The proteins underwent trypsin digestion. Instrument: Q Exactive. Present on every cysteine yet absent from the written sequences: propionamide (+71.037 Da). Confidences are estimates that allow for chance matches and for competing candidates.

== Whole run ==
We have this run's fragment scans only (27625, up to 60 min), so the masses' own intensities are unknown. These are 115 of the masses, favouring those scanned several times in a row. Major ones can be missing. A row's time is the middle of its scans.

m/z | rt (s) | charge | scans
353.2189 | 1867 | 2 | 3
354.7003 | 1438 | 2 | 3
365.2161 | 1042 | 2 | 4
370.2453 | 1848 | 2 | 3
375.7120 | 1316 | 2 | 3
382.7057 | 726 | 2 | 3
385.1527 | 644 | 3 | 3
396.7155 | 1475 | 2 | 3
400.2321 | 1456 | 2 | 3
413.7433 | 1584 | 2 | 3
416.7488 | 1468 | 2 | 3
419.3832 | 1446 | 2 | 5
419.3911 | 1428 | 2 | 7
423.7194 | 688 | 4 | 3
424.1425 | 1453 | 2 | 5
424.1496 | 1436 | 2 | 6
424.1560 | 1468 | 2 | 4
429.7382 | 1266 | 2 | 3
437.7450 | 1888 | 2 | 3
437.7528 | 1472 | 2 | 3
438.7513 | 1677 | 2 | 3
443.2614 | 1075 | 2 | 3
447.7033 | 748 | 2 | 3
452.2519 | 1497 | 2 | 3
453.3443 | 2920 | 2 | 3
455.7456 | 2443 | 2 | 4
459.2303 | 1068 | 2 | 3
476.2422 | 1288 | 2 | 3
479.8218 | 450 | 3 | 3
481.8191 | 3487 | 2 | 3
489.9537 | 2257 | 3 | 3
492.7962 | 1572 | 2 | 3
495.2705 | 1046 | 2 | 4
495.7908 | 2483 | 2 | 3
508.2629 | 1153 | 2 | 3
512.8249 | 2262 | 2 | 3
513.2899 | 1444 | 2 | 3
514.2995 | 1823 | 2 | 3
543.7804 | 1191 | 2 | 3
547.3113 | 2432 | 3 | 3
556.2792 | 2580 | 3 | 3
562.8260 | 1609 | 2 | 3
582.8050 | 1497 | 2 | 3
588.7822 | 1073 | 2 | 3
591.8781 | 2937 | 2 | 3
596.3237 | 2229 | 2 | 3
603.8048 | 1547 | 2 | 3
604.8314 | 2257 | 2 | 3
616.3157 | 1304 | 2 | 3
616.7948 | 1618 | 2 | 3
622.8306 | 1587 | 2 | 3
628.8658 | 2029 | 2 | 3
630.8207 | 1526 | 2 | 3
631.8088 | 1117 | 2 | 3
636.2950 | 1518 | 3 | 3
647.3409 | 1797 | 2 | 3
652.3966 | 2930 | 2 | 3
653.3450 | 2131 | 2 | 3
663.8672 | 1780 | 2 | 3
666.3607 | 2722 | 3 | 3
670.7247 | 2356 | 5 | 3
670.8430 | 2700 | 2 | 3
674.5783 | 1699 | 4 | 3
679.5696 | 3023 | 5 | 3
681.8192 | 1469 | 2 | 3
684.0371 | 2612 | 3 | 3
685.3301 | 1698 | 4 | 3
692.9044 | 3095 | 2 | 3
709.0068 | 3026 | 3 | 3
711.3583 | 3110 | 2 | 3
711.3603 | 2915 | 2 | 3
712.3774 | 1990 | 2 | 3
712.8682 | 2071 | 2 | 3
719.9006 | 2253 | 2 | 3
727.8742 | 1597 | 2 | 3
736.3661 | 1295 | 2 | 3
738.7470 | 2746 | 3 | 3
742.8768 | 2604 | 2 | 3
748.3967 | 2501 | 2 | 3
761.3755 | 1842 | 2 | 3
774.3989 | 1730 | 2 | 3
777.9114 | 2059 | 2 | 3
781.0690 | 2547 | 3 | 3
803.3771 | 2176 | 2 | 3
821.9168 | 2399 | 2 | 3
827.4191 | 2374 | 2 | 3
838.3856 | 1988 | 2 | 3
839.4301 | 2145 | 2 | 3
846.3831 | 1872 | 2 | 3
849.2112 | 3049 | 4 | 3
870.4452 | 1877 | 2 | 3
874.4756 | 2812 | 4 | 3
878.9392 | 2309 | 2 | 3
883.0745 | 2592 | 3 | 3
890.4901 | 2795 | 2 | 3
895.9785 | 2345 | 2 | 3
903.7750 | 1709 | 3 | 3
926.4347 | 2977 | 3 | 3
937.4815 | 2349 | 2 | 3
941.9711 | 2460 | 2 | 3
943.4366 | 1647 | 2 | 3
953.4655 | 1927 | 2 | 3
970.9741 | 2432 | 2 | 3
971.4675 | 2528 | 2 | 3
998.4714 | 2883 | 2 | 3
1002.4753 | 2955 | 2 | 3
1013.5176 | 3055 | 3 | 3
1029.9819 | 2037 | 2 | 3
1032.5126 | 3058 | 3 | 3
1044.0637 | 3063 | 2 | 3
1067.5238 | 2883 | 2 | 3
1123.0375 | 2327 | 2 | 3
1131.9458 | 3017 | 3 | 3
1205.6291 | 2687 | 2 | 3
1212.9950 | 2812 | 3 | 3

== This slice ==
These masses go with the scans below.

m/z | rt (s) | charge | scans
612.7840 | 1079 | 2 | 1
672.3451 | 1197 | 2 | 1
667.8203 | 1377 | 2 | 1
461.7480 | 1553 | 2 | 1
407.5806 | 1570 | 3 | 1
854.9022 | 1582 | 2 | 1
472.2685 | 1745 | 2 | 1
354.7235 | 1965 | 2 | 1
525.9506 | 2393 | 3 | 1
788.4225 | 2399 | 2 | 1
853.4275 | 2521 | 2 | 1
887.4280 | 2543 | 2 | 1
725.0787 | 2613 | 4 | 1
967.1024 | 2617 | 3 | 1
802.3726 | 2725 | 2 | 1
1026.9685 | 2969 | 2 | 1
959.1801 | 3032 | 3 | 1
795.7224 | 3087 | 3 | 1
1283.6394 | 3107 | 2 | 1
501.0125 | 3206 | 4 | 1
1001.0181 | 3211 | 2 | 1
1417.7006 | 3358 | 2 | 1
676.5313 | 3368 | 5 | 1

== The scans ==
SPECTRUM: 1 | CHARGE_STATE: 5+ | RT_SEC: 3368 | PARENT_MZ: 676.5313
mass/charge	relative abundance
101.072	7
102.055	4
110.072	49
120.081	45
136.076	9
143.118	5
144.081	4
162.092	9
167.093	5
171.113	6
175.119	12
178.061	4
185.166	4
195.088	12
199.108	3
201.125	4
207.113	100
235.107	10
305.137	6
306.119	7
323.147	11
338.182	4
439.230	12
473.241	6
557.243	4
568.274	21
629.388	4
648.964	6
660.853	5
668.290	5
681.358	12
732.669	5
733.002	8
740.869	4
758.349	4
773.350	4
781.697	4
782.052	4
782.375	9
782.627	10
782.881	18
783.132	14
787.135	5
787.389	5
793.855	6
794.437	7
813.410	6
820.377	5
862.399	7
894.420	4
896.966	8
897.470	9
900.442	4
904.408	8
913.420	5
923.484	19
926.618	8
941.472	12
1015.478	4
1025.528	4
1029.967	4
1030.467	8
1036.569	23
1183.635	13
Proposed peptide: SFQGHPEASPGPHDAAPLFDHFIELIETYR, high
Labelled peaks:
mz,ion
175.119,y1
338.182,y2
439.230,y3
568.274,y4
681.358,y5
794.437,y6
923.484,y7
1036.569,y8
1183.635,y9
660.853,y10++
896.966,y14++
1025.528,y17++
813.410,y21+++
941.472,y25+++
235.107,b2
557.243,b5
793.855,b16++
1029.967,b20++
732.669,b21+++
781.697,b22+++
862.399,b24+++
207.113,a2
167.093,internal GH-CO
195.088,internal GH
323.147,internal QGH
473.241,internal PLFD
101.072,imm Q
102.055,imm E
110.072,imm H
120.081,imm F
136.076,imm Y
733.002,b21+++ 13C
897.470,y14++ 13C
1030.467,b20++ 13C

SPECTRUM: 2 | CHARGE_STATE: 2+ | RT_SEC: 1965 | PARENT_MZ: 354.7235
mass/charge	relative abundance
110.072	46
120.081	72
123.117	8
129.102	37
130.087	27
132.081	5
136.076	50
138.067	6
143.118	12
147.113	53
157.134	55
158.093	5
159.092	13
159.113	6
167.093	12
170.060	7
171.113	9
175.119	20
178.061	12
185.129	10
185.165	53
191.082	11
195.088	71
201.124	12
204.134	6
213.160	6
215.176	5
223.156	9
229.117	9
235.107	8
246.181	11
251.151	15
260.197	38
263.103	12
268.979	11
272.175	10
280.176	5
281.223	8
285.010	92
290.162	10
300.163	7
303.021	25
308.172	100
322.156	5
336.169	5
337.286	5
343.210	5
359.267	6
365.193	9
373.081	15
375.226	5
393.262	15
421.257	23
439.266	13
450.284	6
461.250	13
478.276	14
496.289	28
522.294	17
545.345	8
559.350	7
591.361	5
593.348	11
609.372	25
Proposed peptide: VLGHLGL, medium
Labelled peaks:
mz,ion
439.266,y4
496.289,y5
609.372,y6
213.160,b2
171.113,y2-H2O
421.257,y4-H2O
280.176,b6-H2O++
185.165,a2
110.072,imm H

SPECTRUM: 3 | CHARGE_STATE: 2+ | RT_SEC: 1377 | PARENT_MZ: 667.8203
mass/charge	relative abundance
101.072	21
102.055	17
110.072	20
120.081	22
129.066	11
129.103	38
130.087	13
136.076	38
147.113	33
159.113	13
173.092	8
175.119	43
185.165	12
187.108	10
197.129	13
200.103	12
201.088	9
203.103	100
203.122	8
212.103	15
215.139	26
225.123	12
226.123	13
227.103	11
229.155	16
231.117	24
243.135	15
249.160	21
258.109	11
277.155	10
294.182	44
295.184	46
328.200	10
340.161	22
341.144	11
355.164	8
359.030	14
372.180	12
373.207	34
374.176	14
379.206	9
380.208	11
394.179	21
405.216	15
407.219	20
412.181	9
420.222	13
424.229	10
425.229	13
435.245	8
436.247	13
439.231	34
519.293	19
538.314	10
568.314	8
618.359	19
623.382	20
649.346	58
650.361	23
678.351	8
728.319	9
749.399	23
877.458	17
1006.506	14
Proposed peptide: AGAEEQMVVSASR, fairly high
Labelled peaks:
mz,ion
175.119,y1
420.222,y4
519.293,y5
618.359,y6
749.399,y7
877.458,y8
439.231,y8++
1006.506,y9
129.066,b2
200.103,b3
101.072,a2
102.055,imm E

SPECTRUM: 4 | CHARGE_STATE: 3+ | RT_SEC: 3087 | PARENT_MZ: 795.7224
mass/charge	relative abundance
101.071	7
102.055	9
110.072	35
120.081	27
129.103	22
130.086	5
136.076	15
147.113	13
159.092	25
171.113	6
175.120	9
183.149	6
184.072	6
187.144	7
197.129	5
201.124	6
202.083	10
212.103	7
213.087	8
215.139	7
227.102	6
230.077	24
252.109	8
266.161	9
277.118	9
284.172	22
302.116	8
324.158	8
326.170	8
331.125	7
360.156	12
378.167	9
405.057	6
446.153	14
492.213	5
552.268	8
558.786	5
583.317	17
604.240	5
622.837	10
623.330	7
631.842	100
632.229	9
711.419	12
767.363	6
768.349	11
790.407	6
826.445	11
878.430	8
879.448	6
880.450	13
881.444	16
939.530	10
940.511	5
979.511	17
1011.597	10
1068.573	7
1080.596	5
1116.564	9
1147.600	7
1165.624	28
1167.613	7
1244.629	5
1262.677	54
Proposed peptide: NDTDWFETLPPEIDSQLVHK isolated at M+1, high
Labelled peaks:
mz,ion
147.113,y1
284.172,y2
711.419,y6
826.445,y7
939.530,y8
1068.573,y9
1165.624,y10
583.317,y10++
1262.677,y11
631.842,y11++
230.077,b2
331.125,b3
446.153,b4
632.229,b5
129.103,y1-H2O
130.086,y1-NH3
266.161,y2-H2O
622.837,y11-H2O++
623.330,y11-NH3++
202.083,a2
604.240,a5
187.144,internal TL-CO
197.129,internal TL-H2O
215.139,internal TL
227.102,internal PE
277.118,internal FE
302.116,internal DW
324.158,internal PPE
360.156,internal FET-H2O
378.167,internal FET
552.268,internal PPEID
101.071,imm Q
102.055,imm E
110.072,imm H
120.081,imm F
159.092,imm W

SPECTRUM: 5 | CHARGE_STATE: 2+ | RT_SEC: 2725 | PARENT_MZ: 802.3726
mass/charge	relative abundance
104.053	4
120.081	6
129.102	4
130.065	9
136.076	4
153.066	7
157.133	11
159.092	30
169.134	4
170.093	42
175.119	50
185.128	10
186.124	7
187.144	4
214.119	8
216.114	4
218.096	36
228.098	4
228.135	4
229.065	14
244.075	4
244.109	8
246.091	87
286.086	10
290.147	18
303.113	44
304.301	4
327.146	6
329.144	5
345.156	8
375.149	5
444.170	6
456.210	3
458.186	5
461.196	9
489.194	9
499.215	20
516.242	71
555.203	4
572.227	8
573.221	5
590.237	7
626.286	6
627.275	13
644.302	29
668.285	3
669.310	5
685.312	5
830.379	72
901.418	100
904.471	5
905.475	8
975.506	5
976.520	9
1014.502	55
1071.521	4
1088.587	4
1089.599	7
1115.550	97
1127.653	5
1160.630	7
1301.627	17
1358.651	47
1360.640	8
Proposed peptide: NMGWTIAWQPEDR, high
Labelled peaks:
mz,ion
175.119,y1
290.147,y2
516.242,y4
644.302,y5
830.379,y6
901.418,y7
1014.502,y8
1115.550,y9
1301.627,y10
1358.651,y11
246.091,b2
303.113,b3
489.194,b4
590.237,b5
499.215,y4-NH3
626.286,y5-H2O
627.275,y5-NH3
229.065,b2-NH3
286.086,b3-NH3
572.227,b5-H2O
685.312,b6-H2O
218.096,a2
461.196,a4
157.133,internal IA-CO
185.128,internal IA
216.114,internal GW-CO
244.109,internal GW
327.146,internal GWT-H2O
345.156,internal GWT
375.149,internal MGW
104.053,imm M
159.092,imm W

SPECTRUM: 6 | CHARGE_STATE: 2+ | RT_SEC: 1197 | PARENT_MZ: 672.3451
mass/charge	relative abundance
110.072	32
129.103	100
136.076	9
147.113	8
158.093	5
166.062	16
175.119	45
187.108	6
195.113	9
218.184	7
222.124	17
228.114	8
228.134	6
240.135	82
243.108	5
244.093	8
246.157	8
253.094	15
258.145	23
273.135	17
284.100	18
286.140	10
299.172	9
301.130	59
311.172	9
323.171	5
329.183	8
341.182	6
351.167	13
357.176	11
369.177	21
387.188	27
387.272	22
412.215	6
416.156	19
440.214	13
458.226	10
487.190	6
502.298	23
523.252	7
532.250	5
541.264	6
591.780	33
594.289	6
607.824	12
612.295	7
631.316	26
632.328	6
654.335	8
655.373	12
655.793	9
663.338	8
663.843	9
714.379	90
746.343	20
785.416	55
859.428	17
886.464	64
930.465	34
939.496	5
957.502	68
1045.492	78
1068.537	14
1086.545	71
Proposed peptide: EKEATAPDDVIR, high
Labelled peaks:
mz,ion
175.119,y1
387.272,y3
502.298,y4
714.379,y6
785.416,y7
886.464,y8
957.502,y9
1086.545,y10
607.824,y11++
258.145,b2
387.188,b3
458.226,b4
158.093,y1-NH3
939.496,y9-H2O
1068.537,y10-H2O
240.135,b2-H2O
369.177,b3-H2O
440.214,b4-H2O
541.264,b5-H2O
612.295,b6-H2O
663.338,precursor-H2O++
311.172,internal KEA-H2O
329.183,internal KEA
341.182,internal ATAP
663.843,precursor-H2O++ 13C

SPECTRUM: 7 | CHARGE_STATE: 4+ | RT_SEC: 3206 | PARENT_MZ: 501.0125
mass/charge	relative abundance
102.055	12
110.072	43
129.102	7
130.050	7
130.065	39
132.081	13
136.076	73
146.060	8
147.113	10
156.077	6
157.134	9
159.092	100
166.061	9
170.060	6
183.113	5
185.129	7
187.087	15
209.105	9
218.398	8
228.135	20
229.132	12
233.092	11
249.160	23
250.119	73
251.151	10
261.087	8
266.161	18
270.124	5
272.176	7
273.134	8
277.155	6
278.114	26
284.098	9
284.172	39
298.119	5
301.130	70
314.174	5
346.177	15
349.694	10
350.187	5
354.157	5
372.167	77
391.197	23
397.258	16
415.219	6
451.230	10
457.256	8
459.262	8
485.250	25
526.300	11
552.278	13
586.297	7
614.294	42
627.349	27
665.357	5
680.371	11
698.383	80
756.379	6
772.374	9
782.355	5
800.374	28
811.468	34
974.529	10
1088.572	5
Proposed peptide: YHAIEWLNYIATELHK, high
Labelled peaks:
mz,ion
147.113,y1
284.172,y2
397.258,y3
526.300,y4
627.349,y5
314.174,y5++
698.383,y6
349.694,y6++
811.468,y7
974.529,y8
1088.572,y9
301.130,b2
372.167,b3
485.250,b4
614.294,b5
800.374,b6
129.102,y1-H2O
266.161,y2-H2O
680.371,y6-H2O
354.157,b3-H2O
782.355,b6-H2O
273.134,a2
457.256,a4
586.297,a5
772.374,a6
157.134,internal AI-CO
185.129,internal AI
209.105,internal HA
228.135,internal LN
249.160,internal YI-CO
250.119,internal NY-CO
251.151,internal LH
277.155,internal YI
278.114,internal NY
391.197,internal LNY
415.219,internal IATE
451.230,internal HAIE
102.055,imm E
110.072,imm H
136.076,imm Y
159.092,imm W

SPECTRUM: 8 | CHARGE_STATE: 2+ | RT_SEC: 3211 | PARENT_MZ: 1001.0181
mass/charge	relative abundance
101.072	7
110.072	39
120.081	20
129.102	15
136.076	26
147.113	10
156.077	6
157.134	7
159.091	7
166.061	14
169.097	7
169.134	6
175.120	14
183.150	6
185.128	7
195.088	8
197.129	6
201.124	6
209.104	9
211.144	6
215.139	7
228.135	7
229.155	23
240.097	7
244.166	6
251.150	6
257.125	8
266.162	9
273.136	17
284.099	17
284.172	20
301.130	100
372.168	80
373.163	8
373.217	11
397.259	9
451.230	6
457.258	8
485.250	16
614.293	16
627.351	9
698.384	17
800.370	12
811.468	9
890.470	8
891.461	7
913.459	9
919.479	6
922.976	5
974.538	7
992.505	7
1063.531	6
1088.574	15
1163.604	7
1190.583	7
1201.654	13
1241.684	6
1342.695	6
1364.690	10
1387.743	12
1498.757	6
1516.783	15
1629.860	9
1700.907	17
Same neutral mass as scan 7, at another charge and at about the same time. Shared peaks include scan 7's y1, y2, y3, y5, y6, y7, y8 and y9.
Proposed peptide: YHAIEWLNYIATELHK, high
Labelled peaks:
mz,ion
147.113,y1
284.172,y2
397.259,y3
627.351,y5
698.384,y6
811.468,y7
974.538,y8
1088.574,y9
1201.654,y10
1387.743,y11
1516.783,y12
1629.860,y13
1700.907,y14
919.479,y15++
301.130,b2
372.168,b3
485.250,b4
614.293,b5
800.370,b6
913.459,b7
1190.583,b9
129.102,y1-H2O
266.162,y2-H2O
1498.757,y12-H2O
273.136,a2
457.258,a4
992.505,precursor-NH3++
157.134,internal AI-CO
185.128,internal AI
209.104,internal HA
228.135,internal LN
251.150,internal LH
451.230,internal HAIE
110.072,imm H
136.076,imm Y
159.091,imm W

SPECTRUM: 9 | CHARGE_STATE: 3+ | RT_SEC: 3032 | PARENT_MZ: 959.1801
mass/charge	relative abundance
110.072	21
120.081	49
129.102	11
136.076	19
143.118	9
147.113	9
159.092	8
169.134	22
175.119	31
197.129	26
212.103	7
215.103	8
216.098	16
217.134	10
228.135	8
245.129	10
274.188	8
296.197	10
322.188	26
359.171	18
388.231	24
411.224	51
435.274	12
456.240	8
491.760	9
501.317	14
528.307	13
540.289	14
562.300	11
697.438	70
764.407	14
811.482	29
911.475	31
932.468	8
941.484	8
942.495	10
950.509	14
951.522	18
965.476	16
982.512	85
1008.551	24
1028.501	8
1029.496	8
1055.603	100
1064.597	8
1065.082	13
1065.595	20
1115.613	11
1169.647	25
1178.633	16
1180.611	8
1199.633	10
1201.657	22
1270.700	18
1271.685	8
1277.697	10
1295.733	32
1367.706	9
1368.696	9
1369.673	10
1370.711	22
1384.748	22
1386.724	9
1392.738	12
Proposed peptide: ALHINTNFAPVVDVNTNPFNPVINVR, high
Labelled peaks:
mz,ion
175.119,y1
274.188,y2
388.231,y3
501.317,y4
697.438,y6
811.482,y7
1055.603,y9
528.307,y9++
1169.647,y10
1270.700,y11
1384.748,y12
322.188,b3
435.274,b4
764.407,b7
911.475,b8
456.240,b8++
982.512,b9
491.760,b9++
540.289,b10++
1178.633,b11
1277.697,b12
1392.738,b13
1367.706,y12-NH3
965.476,b9-NH3
169.134,internal PV-CO
197.129,internal PV
212.103,internal NP
215.103,internal VD
216.098,internal NT
217.134,internal PF-CO
228.135,internal IN
245.129,internal PF
296.197,internal PVV
359.171,internal NPF
411.224,internal PVVD
110.072,imm H
120.081,imm F

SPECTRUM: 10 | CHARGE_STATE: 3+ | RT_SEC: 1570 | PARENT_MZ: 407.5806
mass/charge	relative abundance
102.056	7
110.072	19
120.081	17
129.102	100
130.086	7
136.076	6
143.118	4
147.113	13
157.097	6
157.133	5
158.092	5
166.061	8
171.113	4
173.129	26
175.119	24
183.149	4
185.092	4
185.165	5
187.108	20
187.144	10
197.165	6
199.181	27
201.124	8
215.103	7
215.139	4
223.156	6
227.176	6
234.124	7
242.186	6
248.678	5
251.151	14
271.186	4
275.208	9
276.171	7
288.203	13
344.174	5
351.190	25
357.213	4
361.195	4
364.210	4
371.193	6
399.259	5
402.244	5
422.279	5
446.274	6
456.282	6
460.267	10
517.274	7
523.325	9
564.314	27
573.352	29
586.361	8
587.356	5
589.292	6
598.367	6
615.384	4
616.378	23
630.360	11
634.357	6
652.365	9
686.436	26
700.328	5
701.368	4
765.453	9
Proposed peptide: LKDVLETFKK, fairly high
Labelled peaks:
mz,ion
147.113,y1
275.208,y2
422.279,y3
523.325,y4
652.365,y5
765.453,y6
242.186,b2
357.213,b3
456.282,b4
129.102,y1-H2O
130.086,y1-NH3
634.357,y5-H2O
102.056,imm E
120.081,imm F

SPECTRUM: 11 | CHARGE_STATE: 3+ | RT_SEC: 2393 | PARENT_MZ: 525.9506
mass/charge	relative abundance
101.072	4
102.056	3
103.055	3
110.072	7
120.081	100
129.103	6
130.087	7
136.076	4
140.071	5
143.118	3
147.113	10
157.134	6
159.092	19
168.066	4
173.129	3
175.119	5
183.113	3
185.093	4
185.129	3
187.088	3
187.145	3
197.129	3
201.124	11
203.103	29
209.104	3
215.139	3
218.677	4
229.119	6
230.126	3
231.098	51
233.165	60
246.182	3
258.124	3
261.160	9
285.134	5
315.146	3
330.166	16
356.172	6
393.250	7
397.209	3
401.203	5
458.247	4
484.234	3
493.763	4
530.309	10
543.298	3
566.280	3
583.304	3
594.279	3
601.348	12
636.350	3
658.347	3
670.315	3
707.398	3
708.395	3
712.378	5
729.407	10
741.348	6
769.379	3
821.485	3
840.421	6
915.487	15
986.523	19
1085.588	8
Proposed peptide: FITEVAWQAHFVK, high
Labelled peaks:
mz,ion
147.113,y1
246.182,y2
393.250,y3
197.129,y3++
530.309,y4
601.348,y5
729.407,y6
915.487,y7
458.247,y7++
986.523,y8
493.763,y8++
1085.588,y9
543.298,y9++
658.347,y11++
261.160,b2
129.103,y1-H2O
130.087,y1-NH3
712.378,y6-NH3
233.165,a2
187.145,internal IT-CO
201.124,internal EV-CO
203.103,internal TE-CO
209.104,internal AH
215.139,internal IT
229.119,internal EV
231.098,internal TE
258.124,internal AW
285.134,internal HF
315.146,internal WQ
330.166,internal TEV
356.172,internal AHF
401.203,internal TEVA
484.234,internal QAHF
101.072,imm Q
102.056,imm E
110.072,imm H
120.081,imm F
159.092,imm W

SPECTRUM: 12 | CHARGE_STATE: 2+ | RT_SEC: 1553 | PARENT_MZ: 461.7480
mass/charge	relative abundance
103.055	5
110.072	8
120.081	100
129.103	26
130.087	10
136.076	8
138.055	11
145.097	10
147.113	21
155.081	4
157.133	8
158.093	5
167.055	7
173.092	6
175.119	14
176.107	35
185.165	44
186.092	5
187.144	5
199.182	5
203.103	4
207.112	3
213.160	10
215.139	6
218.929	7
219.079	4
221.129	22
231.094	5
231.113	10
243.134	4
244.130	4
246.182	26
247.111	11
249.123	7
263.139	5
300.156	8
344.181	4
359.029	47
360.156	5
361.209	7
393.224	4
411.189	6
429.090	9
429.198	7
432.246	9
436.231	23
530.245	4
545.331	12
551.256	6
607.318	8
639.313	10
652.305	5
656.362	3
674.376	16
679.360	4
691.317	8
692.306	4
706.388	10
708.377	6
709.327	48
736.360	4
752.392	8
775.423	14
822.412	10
Proposed peptide: FTELADVK, high
Labelled peaks:
mz,ion
147.113,y1
246.182,y2
361.209,y3
432.246,y4
545.331,y5
674.376,y6
775.423,y7
249.123,b2
129.103,y1-H2O
130.087,y1-NH3
344.181,y3-NH3
656.362,y6-H2O
231.113,b2-H2O
360.156,b3-H2O
221.129,a2
300.156,internal LAD
429.198,internal ELAD
120.081,imm F

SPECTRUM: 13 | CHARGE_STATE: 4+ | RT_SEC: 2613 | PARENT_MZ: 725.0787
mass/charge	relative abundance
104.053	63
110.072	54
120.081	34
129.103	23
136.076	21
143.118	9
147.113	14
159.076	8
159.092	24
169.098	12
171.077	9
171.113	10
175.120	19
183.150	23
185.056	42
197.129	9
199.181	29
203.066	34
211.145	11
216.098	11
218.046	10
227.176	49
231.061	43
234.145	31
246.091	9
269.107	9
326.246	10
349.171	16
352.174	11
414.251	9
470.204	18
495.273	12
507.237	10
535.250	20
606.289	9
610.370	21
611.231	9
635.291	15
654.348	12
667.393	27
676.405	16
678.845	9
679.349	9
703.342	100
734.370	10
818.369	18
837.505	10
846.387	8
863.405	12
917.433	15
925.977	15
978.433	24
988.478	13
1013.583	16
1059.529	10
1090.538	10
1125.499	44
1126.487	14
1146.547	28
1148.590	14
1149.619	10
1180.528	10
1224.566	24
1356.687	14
Proposed peptide: DDMNTSDMHPFIHPLSAAVDPAWDSK, high
Labelled peaks:
mz,ion
147.113,y1
234.145,y2
349.171,y3
535.250,y4
606.289,y5
703.342,y6
352.174,y6++
818.369,y7
917.433,y8
988.478,y9
1146.547,y11
1356.687,y13
678.845,y13++
925.977,y17++
231.061,b2
129.103,y1-H2O
203.066,a2
143.118,internal AV-CO
159.076,internal SA
169.098,internal PA
171.113,internal AV
183.150,internal PL-CO
211.145,internal PL
216.098,internal NT
246.091,internal MN
269.107,internal MH
470.204,internal DPAW
495.273,internal HPFI
104.053,imm M
110.072,imm H
120.081,imm F
159.092,imm W
679.349,y13++ 13C

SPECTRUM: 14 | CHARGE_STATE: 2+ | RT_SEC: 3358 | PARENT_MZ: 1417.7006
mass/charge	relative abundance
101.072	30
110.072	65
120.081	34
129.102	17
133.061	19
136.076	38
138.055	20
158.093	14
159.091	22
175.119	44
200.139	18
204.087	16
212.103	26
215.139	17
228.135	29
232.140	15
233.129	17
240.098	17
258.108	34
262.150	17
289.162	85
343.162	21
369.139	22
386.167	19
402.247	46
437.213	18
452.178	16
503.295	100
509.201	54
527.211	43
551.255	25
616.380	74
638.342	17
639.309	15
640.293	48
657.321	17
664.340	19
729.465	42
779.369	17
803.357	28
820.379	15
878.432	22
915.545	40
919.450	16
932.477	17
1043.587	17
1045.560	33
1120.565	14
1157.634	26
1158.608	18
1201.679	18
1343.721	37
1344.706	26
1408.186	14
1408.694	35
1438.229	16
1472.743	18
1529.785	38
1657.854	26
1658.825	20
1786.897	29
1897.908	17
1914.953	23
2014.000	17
Proposed peptide: QEQTGLYVQEQGEWNQWLLTLGGR isolated at M+1, high
Labelled peaks:
mz,ion
175.119,y1
232.140,y2
289.162,y3
402.247,y4
503.295,y5
616.380,y6
729.465,y7
915.545,y8
1043.587,y9
1157.634,y10
1343.721,y11
1472.743,y12
1529.785,y13
1657.854,y14
1786.897,y15
1914.953,y16
2014.000,y17
258.108,b2
386.167,b3
657.321,b6
820.379,b7
919.450,b8
158.093,y1-NH3
1897.908,y16-NH3
240.098,b2-H2O
369.139,b3-NH3
527.211,b5-NH3
639.309,b6-H2O
640.293,b6-NH3
803.357,b7-NH3
101.072,a1
1408.186,precursor-H2O++
1408.694,precursor-NH3++
200.139,internal VQ-CO
215.139,internal LT
228.135,internal VQ
136.076,imm Y
159.091,imm W

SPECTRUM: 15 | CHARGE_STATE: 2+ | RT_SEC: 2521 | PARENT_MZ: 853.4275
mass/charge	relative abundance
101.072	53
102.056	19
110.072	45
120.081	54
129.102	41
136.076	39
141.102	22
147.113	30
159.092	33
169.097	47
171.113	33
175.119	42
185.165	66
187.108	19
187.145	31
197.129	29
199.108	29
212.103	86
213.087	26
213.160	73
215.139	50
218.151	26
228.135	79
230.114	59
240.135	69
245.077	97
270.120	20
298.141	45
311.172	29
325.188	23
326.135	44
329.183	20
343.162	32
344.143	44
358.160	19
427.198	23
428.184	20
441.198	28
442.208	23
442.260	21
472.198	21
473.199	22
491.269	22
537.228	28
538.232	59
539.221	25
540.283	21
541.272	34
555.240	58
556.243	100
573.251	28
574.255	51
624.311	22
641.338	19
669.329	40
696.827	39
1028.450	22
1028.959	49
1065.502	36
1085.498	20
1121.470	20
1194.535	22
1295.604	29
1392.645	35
Proposed peptide: IVTPTEGDFDQWVAK, high
Labelled peaks:
mz,ion
147.113,y1
218.151,y2
1065.502,y9
1194.535,y10
1295.604,y11
1392.645,y12
696.827,y12++
213.160,b2
129.102,y1-H2O
185.165,a2
101.072,imm Q
102.056,imm E
120.081,imm F
159.092,imm W

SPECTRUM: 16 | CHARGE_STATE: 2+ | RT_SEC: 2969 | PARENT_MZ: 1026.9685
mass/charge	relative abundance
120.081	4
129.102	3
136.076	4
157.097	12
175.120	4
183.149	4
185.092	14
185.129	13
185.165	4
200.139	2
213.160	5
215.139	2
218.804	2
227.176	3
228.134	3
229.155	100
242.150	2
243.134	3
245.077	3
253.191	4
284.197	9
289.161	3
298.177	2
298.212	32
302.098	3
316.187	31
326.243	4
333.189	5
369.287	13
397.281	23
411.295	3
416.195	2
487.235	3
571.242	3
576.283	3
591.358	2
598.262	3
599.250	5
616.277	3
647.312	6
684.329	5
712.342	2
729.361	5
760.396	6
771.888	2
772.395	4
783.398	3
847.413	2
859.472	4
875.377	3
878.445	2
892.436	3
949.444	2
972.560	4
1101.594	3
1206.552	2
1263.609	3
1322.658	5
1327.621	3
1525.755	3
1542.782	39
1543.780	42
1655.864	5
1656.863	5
Proposed peptide: LEAGMNLYGQEMDEGVSPL, fairly high
Labelled peaks:
mz,ion
229.155,y2
316.187,y3
243.134,b2
616.277,b6
729.361,b7
949.444,b9
1206.552,b11
298.177,y3-H2O
598.262,b6-H2O
599.250,b6-NH3
215.139,a2
302.098,internal DEG
416.195,internal GMNL
136.076,imm Y

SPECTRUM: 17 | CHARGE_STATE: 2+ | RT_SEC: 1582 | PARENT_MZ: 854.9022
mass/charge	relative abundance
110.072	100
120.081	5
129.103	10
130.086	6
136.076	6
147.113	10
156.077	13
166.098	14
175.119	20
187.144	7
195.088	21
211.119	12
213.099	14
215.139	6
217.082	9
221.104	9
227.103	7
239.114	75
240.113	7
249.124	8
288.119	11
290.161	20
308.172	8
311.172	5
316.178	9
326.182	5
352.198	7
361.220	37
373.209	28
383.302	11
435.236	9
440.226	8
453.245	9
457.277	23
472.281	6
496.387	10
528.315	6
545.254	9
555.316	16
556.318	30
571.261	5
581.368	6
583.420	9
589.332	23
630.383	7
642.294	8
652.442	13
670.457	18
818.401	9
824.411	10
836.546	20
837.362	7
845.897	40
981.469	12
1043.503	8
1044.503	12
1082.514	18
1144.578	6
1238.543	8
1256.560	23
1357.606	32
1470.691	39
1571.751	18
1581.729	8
Proposed peptide: HTLTCTYNDLDSVR, high
Labelled peaks:
mz,ion
175.119,y1
361.220,y3
589.332,y5
818.401,y7
981.469,y8
1082.514,y9
1256.560,y10
1357.606,y11
1470.691,y12
1571.751,y13
239.114,b2
352.198,b3
453.245,b4
1238.543,y10-H2O
221.104,b2-H2O
435.236,b4-H2O
211.119,a2
845.897,precursor-H2O++
187.144,internal TL-CO
215.139,internal TL
110.072,imm H
136.076,imm Y

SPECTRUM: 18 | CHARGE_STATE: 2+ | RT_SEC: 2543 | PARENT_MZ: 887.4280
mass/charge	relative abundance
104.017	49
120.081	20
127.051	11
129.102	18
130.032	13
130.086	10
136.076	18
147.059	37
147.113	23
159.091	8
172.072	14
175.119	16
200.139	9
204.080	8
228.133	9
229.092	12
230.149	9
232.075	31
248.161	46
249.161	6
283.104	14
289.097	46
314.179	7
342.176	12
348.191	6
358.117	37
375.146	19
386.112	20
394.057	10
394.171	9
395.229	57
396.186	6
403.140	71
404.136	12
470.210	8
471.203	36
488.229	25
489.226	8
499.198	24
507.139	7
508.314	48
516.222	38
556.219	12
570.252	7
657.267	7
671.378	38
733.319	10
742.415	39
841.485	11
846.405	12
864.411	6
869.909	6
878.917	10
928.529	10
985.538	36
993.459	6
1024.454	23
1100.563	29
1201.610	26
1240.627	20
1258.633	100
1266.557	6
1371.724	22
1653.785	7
Proposed peptide: CGGNLGTDGSVAYLFTK, high
Labelled peaks:
mz,ion
147.113,y1
248.161,y2
395.229,y3
508.314,y4
671.378,y5
742.415,y6
841.485,y7
985.538,y9
1100.563,y10
1201.610,y11
1258.633,y12
1371.724,y13
232.075,b2
289.097,b3
403.140,b4
516.222,b5
129.102,y1-H2O
130.086,y1-NH3
230.149,y2-H2O
1240.627,y12-H2O
386.112,b4-NH3
499.198,b5-NH3
556.219,b6-NH3
657.267,b7-NH3
147.059,a1
204.080,a2
375.146,a4
488.229,a5
878.917,precursor-NH3++
172.072,internal GN
200.139,internal NL-CO
228.133,internal NL
229.092,internal GGN
342.176,internal GGNL
348.191,internal AYL
120.081,imm F
136.076,imm Y

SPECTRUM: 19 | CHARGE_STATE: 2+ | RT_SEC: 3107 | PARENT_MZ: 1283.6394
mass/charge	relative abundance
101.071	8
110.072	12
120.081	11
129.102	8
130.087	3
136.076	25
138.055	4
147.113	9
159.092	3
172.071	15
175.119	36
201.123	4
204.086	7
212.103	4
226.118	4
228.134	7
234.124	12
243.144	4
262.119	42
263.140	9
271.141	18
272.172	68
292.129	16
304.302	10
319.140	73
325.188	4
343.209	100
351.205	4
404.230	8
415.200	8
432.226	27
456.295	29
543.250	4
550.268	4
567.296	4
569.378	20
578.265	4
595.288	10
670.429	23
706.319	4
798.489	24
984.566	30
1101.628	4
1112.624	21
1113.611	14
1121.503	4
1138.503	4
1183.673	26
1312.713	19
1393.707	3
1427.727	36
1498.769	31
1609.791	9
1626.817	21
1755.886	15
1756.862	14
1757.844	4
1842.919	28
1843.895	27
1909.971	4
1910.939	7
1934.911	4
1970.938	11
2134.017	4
Proposed peptide: NFGLYQSEQADEAQWQTLIAPR isolated at M+1, fairly high
Labelled peaks:
mz,ion
175.119,y1
272.172,y2
343.209,y3
456.295,y4
569.378,y5
670.429,y6
798.489,y7
984.566,y8
1112.624,y9
1183.673,y10
1312.713,y11
1427.727,y12
1498.769,y13
1626.817,y14
1755.886,y15
1842.919,y16
1970.938,y17
2134.017,y18
262.119,b2
319.140,b3
432.226,b4
595.288,b5
1138.503,b10
1609.791,y14-NH3
415.200,b4-NH3
578.265,b5-NH3
706.319,b6-NH3
1121.503,b10-NH3
234.124,a2
404.230,a4
567.296,a5
292.129,internal YQ
101.071,imm Q
120.081,imm F
136.076,imm Y
159.092,imm W

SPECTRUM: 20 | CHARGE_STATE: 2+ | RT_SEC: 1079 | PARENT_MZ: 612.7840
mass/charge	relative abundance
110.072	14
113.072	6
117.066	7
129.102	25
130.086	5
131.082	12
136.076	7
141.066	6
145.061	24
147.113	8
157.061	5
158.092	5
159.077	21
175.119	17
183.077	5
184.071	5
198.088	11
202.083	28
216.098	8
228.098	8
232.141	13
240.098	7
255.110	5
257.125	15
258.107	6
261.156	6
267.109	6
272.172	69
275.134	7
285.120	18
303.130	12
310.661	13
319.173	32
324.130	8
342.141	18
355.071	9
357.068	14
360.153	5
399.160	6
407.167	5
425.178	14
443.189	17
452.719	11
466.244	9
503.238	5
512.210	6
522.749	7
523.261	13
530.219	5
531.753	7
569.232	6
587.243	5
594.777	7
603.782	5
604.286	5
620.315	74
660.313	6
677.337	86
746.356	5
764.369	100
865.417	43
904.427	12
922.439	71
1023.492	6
Proposed peptide: SGGTGTSGPGFSGR, high
Labelled peaks:
mz,ion
175.119,y1
232.141,y2
319.173,y3
466.244,y4
523.261,y5
620.315,y6
677.337,y7
764.369,y8
865.417,y9
922.439,y10
1023.492,y11
145.061,b2
202.083,b3
303.130,b4
360.153,b5
158.092,y1-NH3
660.313,y7-NH3
746.356,y8-H2O
904.427,y10-H2O
452.719,y10-H2O++
503.238,y11-H2O++
531.753,y12-H2O++
184.071,b3-H2O
285.120,b4-H2O
342.141,b5-H2O
443.189,b6-H2O
530.219,b7-H2O
587.243,b8-H2O
117.066,a2
275.134,a4
603.782,precursor-H2O++
131.082,internal GT-CO
141.066,internal GT-H2O
159.077,internal GT
198.088,internal GGT-H2O
216.098,internal GGT
604.286,precursor-H2O++ 13C

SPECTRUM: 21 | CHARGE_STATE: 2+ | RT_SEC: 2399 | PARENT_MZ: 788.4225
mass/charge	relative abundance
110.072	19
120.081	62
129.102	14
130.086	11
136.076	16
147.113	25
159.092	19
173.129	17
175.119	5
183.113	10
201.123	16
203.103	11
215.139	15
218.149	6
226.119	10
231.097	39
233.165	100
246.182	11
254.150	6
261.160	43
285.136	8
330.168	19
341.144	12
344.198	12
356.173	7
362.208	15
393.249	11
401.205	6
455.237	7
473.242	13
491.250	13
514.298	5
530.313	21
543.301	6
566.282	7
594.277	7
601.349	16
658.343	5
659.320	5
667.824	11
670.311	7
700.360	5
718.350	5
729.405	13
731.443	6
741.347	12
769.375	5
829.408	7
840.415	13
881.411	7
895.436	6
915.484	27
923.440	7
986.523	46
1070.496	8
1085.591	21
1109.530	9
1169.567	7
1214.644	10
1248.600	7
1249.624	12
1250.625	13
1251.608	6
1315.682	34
The same neutral mass as scan 11, in a different charge state and at about the same time. Recurring here: that scan's y4, y5, y6, y7, y8, y9, y9++ and y11++.
Proposed peptide: FITEVAWQAHFVK, high
Labelled peaks:
mz,ion
147.113,y1
246.182,y2
393.249,y3
530.313,y4
601.349,y5
729.405,y6
915.484,y7
986.523,y8
1085.591,y9
543.301,y9++
1214.644,y10
1315.682,y11
658.343,y11++
261.160,b2
362.208,b3
491.250,b4
129.102,y1-H2O
130.086,y1-NH3
344.198,b3-H2O
473.242,b4-H2O
233.165,a2
203.103,internal TE-CO
215.139,internal IT
231.097,internal TE
285.136,internal HF
330.168,internal TEV
356.173,internal AHF
401.205,internal TEVA
110.072,imm H
120.081,imm F
159.092,imm W

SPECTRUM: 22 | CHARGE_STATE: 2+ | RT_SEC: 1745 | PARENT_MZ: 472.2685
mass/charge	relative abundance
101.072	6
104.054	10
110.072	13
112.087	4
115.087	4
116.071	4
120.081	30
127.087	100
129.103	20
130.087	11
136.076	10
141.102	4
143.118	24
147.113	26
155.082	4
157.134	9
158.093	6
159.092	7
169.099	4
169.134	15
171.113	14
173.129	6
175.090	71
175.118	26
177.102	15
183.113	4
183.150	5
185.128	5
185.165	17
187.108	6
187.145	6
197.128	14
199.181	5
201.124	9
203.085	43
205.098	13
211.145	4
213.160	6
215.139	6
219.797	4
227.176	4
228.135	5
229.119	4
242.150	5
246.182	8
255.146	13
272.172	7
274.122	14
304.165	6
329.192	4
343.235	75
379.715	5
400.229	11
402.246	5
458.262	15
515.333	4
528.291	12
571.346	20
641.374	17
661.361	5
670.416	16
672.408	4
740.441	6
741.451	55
Proposed peptide: AMAVLDPVK, high
Labelled peaks:
mz,ion
147.113,y1
246.182,y2
343.235,y3
458.262,y4
571.346,y5
670.416,y6
741.451,y7
203.085,b2
274.122,b3
129.103,y1-H2O
130.087,y1-NH3
175.090,a2
143.118,internal AV-CO
169.134,internal PV-CO
171.113,internal AV
185.165,internal VL-CO
197.128,internal PV
201.124,internal LD-CO
213.160,internal VL
229.119,internal LD
104.054,imm M

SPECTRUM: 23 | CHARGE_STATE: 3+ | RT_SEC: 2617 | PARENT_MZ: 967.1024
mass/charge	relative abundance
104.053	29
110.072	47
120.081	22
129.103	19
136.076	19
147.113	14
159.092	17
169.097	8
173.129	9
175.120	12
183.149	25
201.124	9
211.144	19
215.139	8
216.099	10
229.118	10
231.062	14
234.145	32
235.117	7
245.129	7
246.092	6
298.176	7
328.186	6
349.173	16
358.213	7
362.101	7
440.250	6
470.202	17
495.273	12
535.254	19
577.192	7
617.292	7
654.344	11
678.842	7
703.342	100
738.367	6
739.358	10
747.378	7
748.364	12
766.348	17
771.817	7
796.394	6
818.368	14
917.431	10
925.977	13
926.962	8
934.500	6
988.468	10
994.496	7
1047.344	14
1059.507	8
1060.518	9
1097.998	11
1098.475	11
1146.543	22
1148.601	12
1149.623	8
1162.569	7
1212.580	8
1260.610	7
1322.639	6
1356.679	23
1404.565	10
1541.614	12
Proposed peptide: DDMNTSDMHPFIHPLSAAVDPAWDSK isolated at M+2, high
Labelled peaks:
mz,ion
147.113,y1
234.145,y2
349.173,y3
535.254,y4
703.342,y6
818.368,y7
917.431,y8
988.468,y9
1059.507,y10
1146.543,y11
1356.679,y13
678.842,y13++
747.378,y14++
925.977,y17++
994.496,y18++
231.062,b2
362.101,b3
577.192,b5
1047.344,b9
1404.565,b12
1541.614,b13
129.103,y1-H2O
738.367,y14-H2O++
169.097,internal PA
173.129,internal LS-CO
183.149,internal PL-CO
201.124,internal LS
211.144,internal PL
216.099,internal NT
235.117,internal HP
245.129,internal PF
246.092,internal MN
298.176,internal PLS
358.213,internal PFI
440.250,internal PLSAA
470.202,internal DPAW
495.273,internal HPFI
104.053,imm M
110.072,imm H
120.081,imm F
159.092,imm W
1060.518,y10 13C

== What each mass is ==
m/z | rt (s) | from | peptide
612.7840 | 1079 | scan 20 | SGGTGTSGPGFSGR
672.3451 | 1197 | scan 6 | EKEATAPDDVIR
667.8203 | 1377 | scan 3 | AGAEEQMVVSASR
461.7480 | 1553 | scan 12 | FTELADVK
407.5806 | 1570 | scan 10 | LKDVLETFKK
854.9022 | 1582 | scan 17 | HTLTCTYNDLDSVR
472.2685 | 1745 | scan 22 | AMAVLDPVK
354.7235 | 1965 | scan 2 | VLGHLGL (uncertain)
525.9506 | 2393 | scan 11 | FITEVAWQAHFVK
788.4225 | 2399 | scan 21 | FITEVAWQAHFVK
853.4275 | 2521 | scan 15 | IVTPTEGDFDQWVAK
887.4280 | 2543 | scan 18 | CGGNLGTDGSVAYLFTK
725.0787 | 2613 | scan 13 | DDMNTSDMHPFIHPLSAAVDPAWDSK
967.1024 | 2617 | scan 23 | DDMNTSDMHPFIHPLSAAVDPAWDSK isolated at M+2
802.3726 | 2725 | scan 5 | NMGWTIAWQPEDR
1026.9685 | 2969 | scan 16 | LEAGMNLYGQEMDEGVSPL
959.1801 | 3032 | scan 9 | ALHINTNFAPVVDVNTNPFNPVINVR
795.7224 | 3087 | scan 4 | NDTDWFETLPPEIDSQLVHK isolated at M+1
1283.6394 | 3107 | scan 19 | NFGLYQSEQADEAQWQTLIAPR isolated at M+1
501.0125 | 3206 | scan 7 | YHAIEWLNYIATELHK
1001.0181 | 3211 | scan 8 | YHAIEWLNYIATELHK
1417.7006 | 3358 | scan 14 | QEQTGLYVQEQGEWNQWLLTLGGR isolated at M+1
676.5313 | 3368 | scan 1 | SFQGHPEASPGPHDAAPLFDHFIELIETYR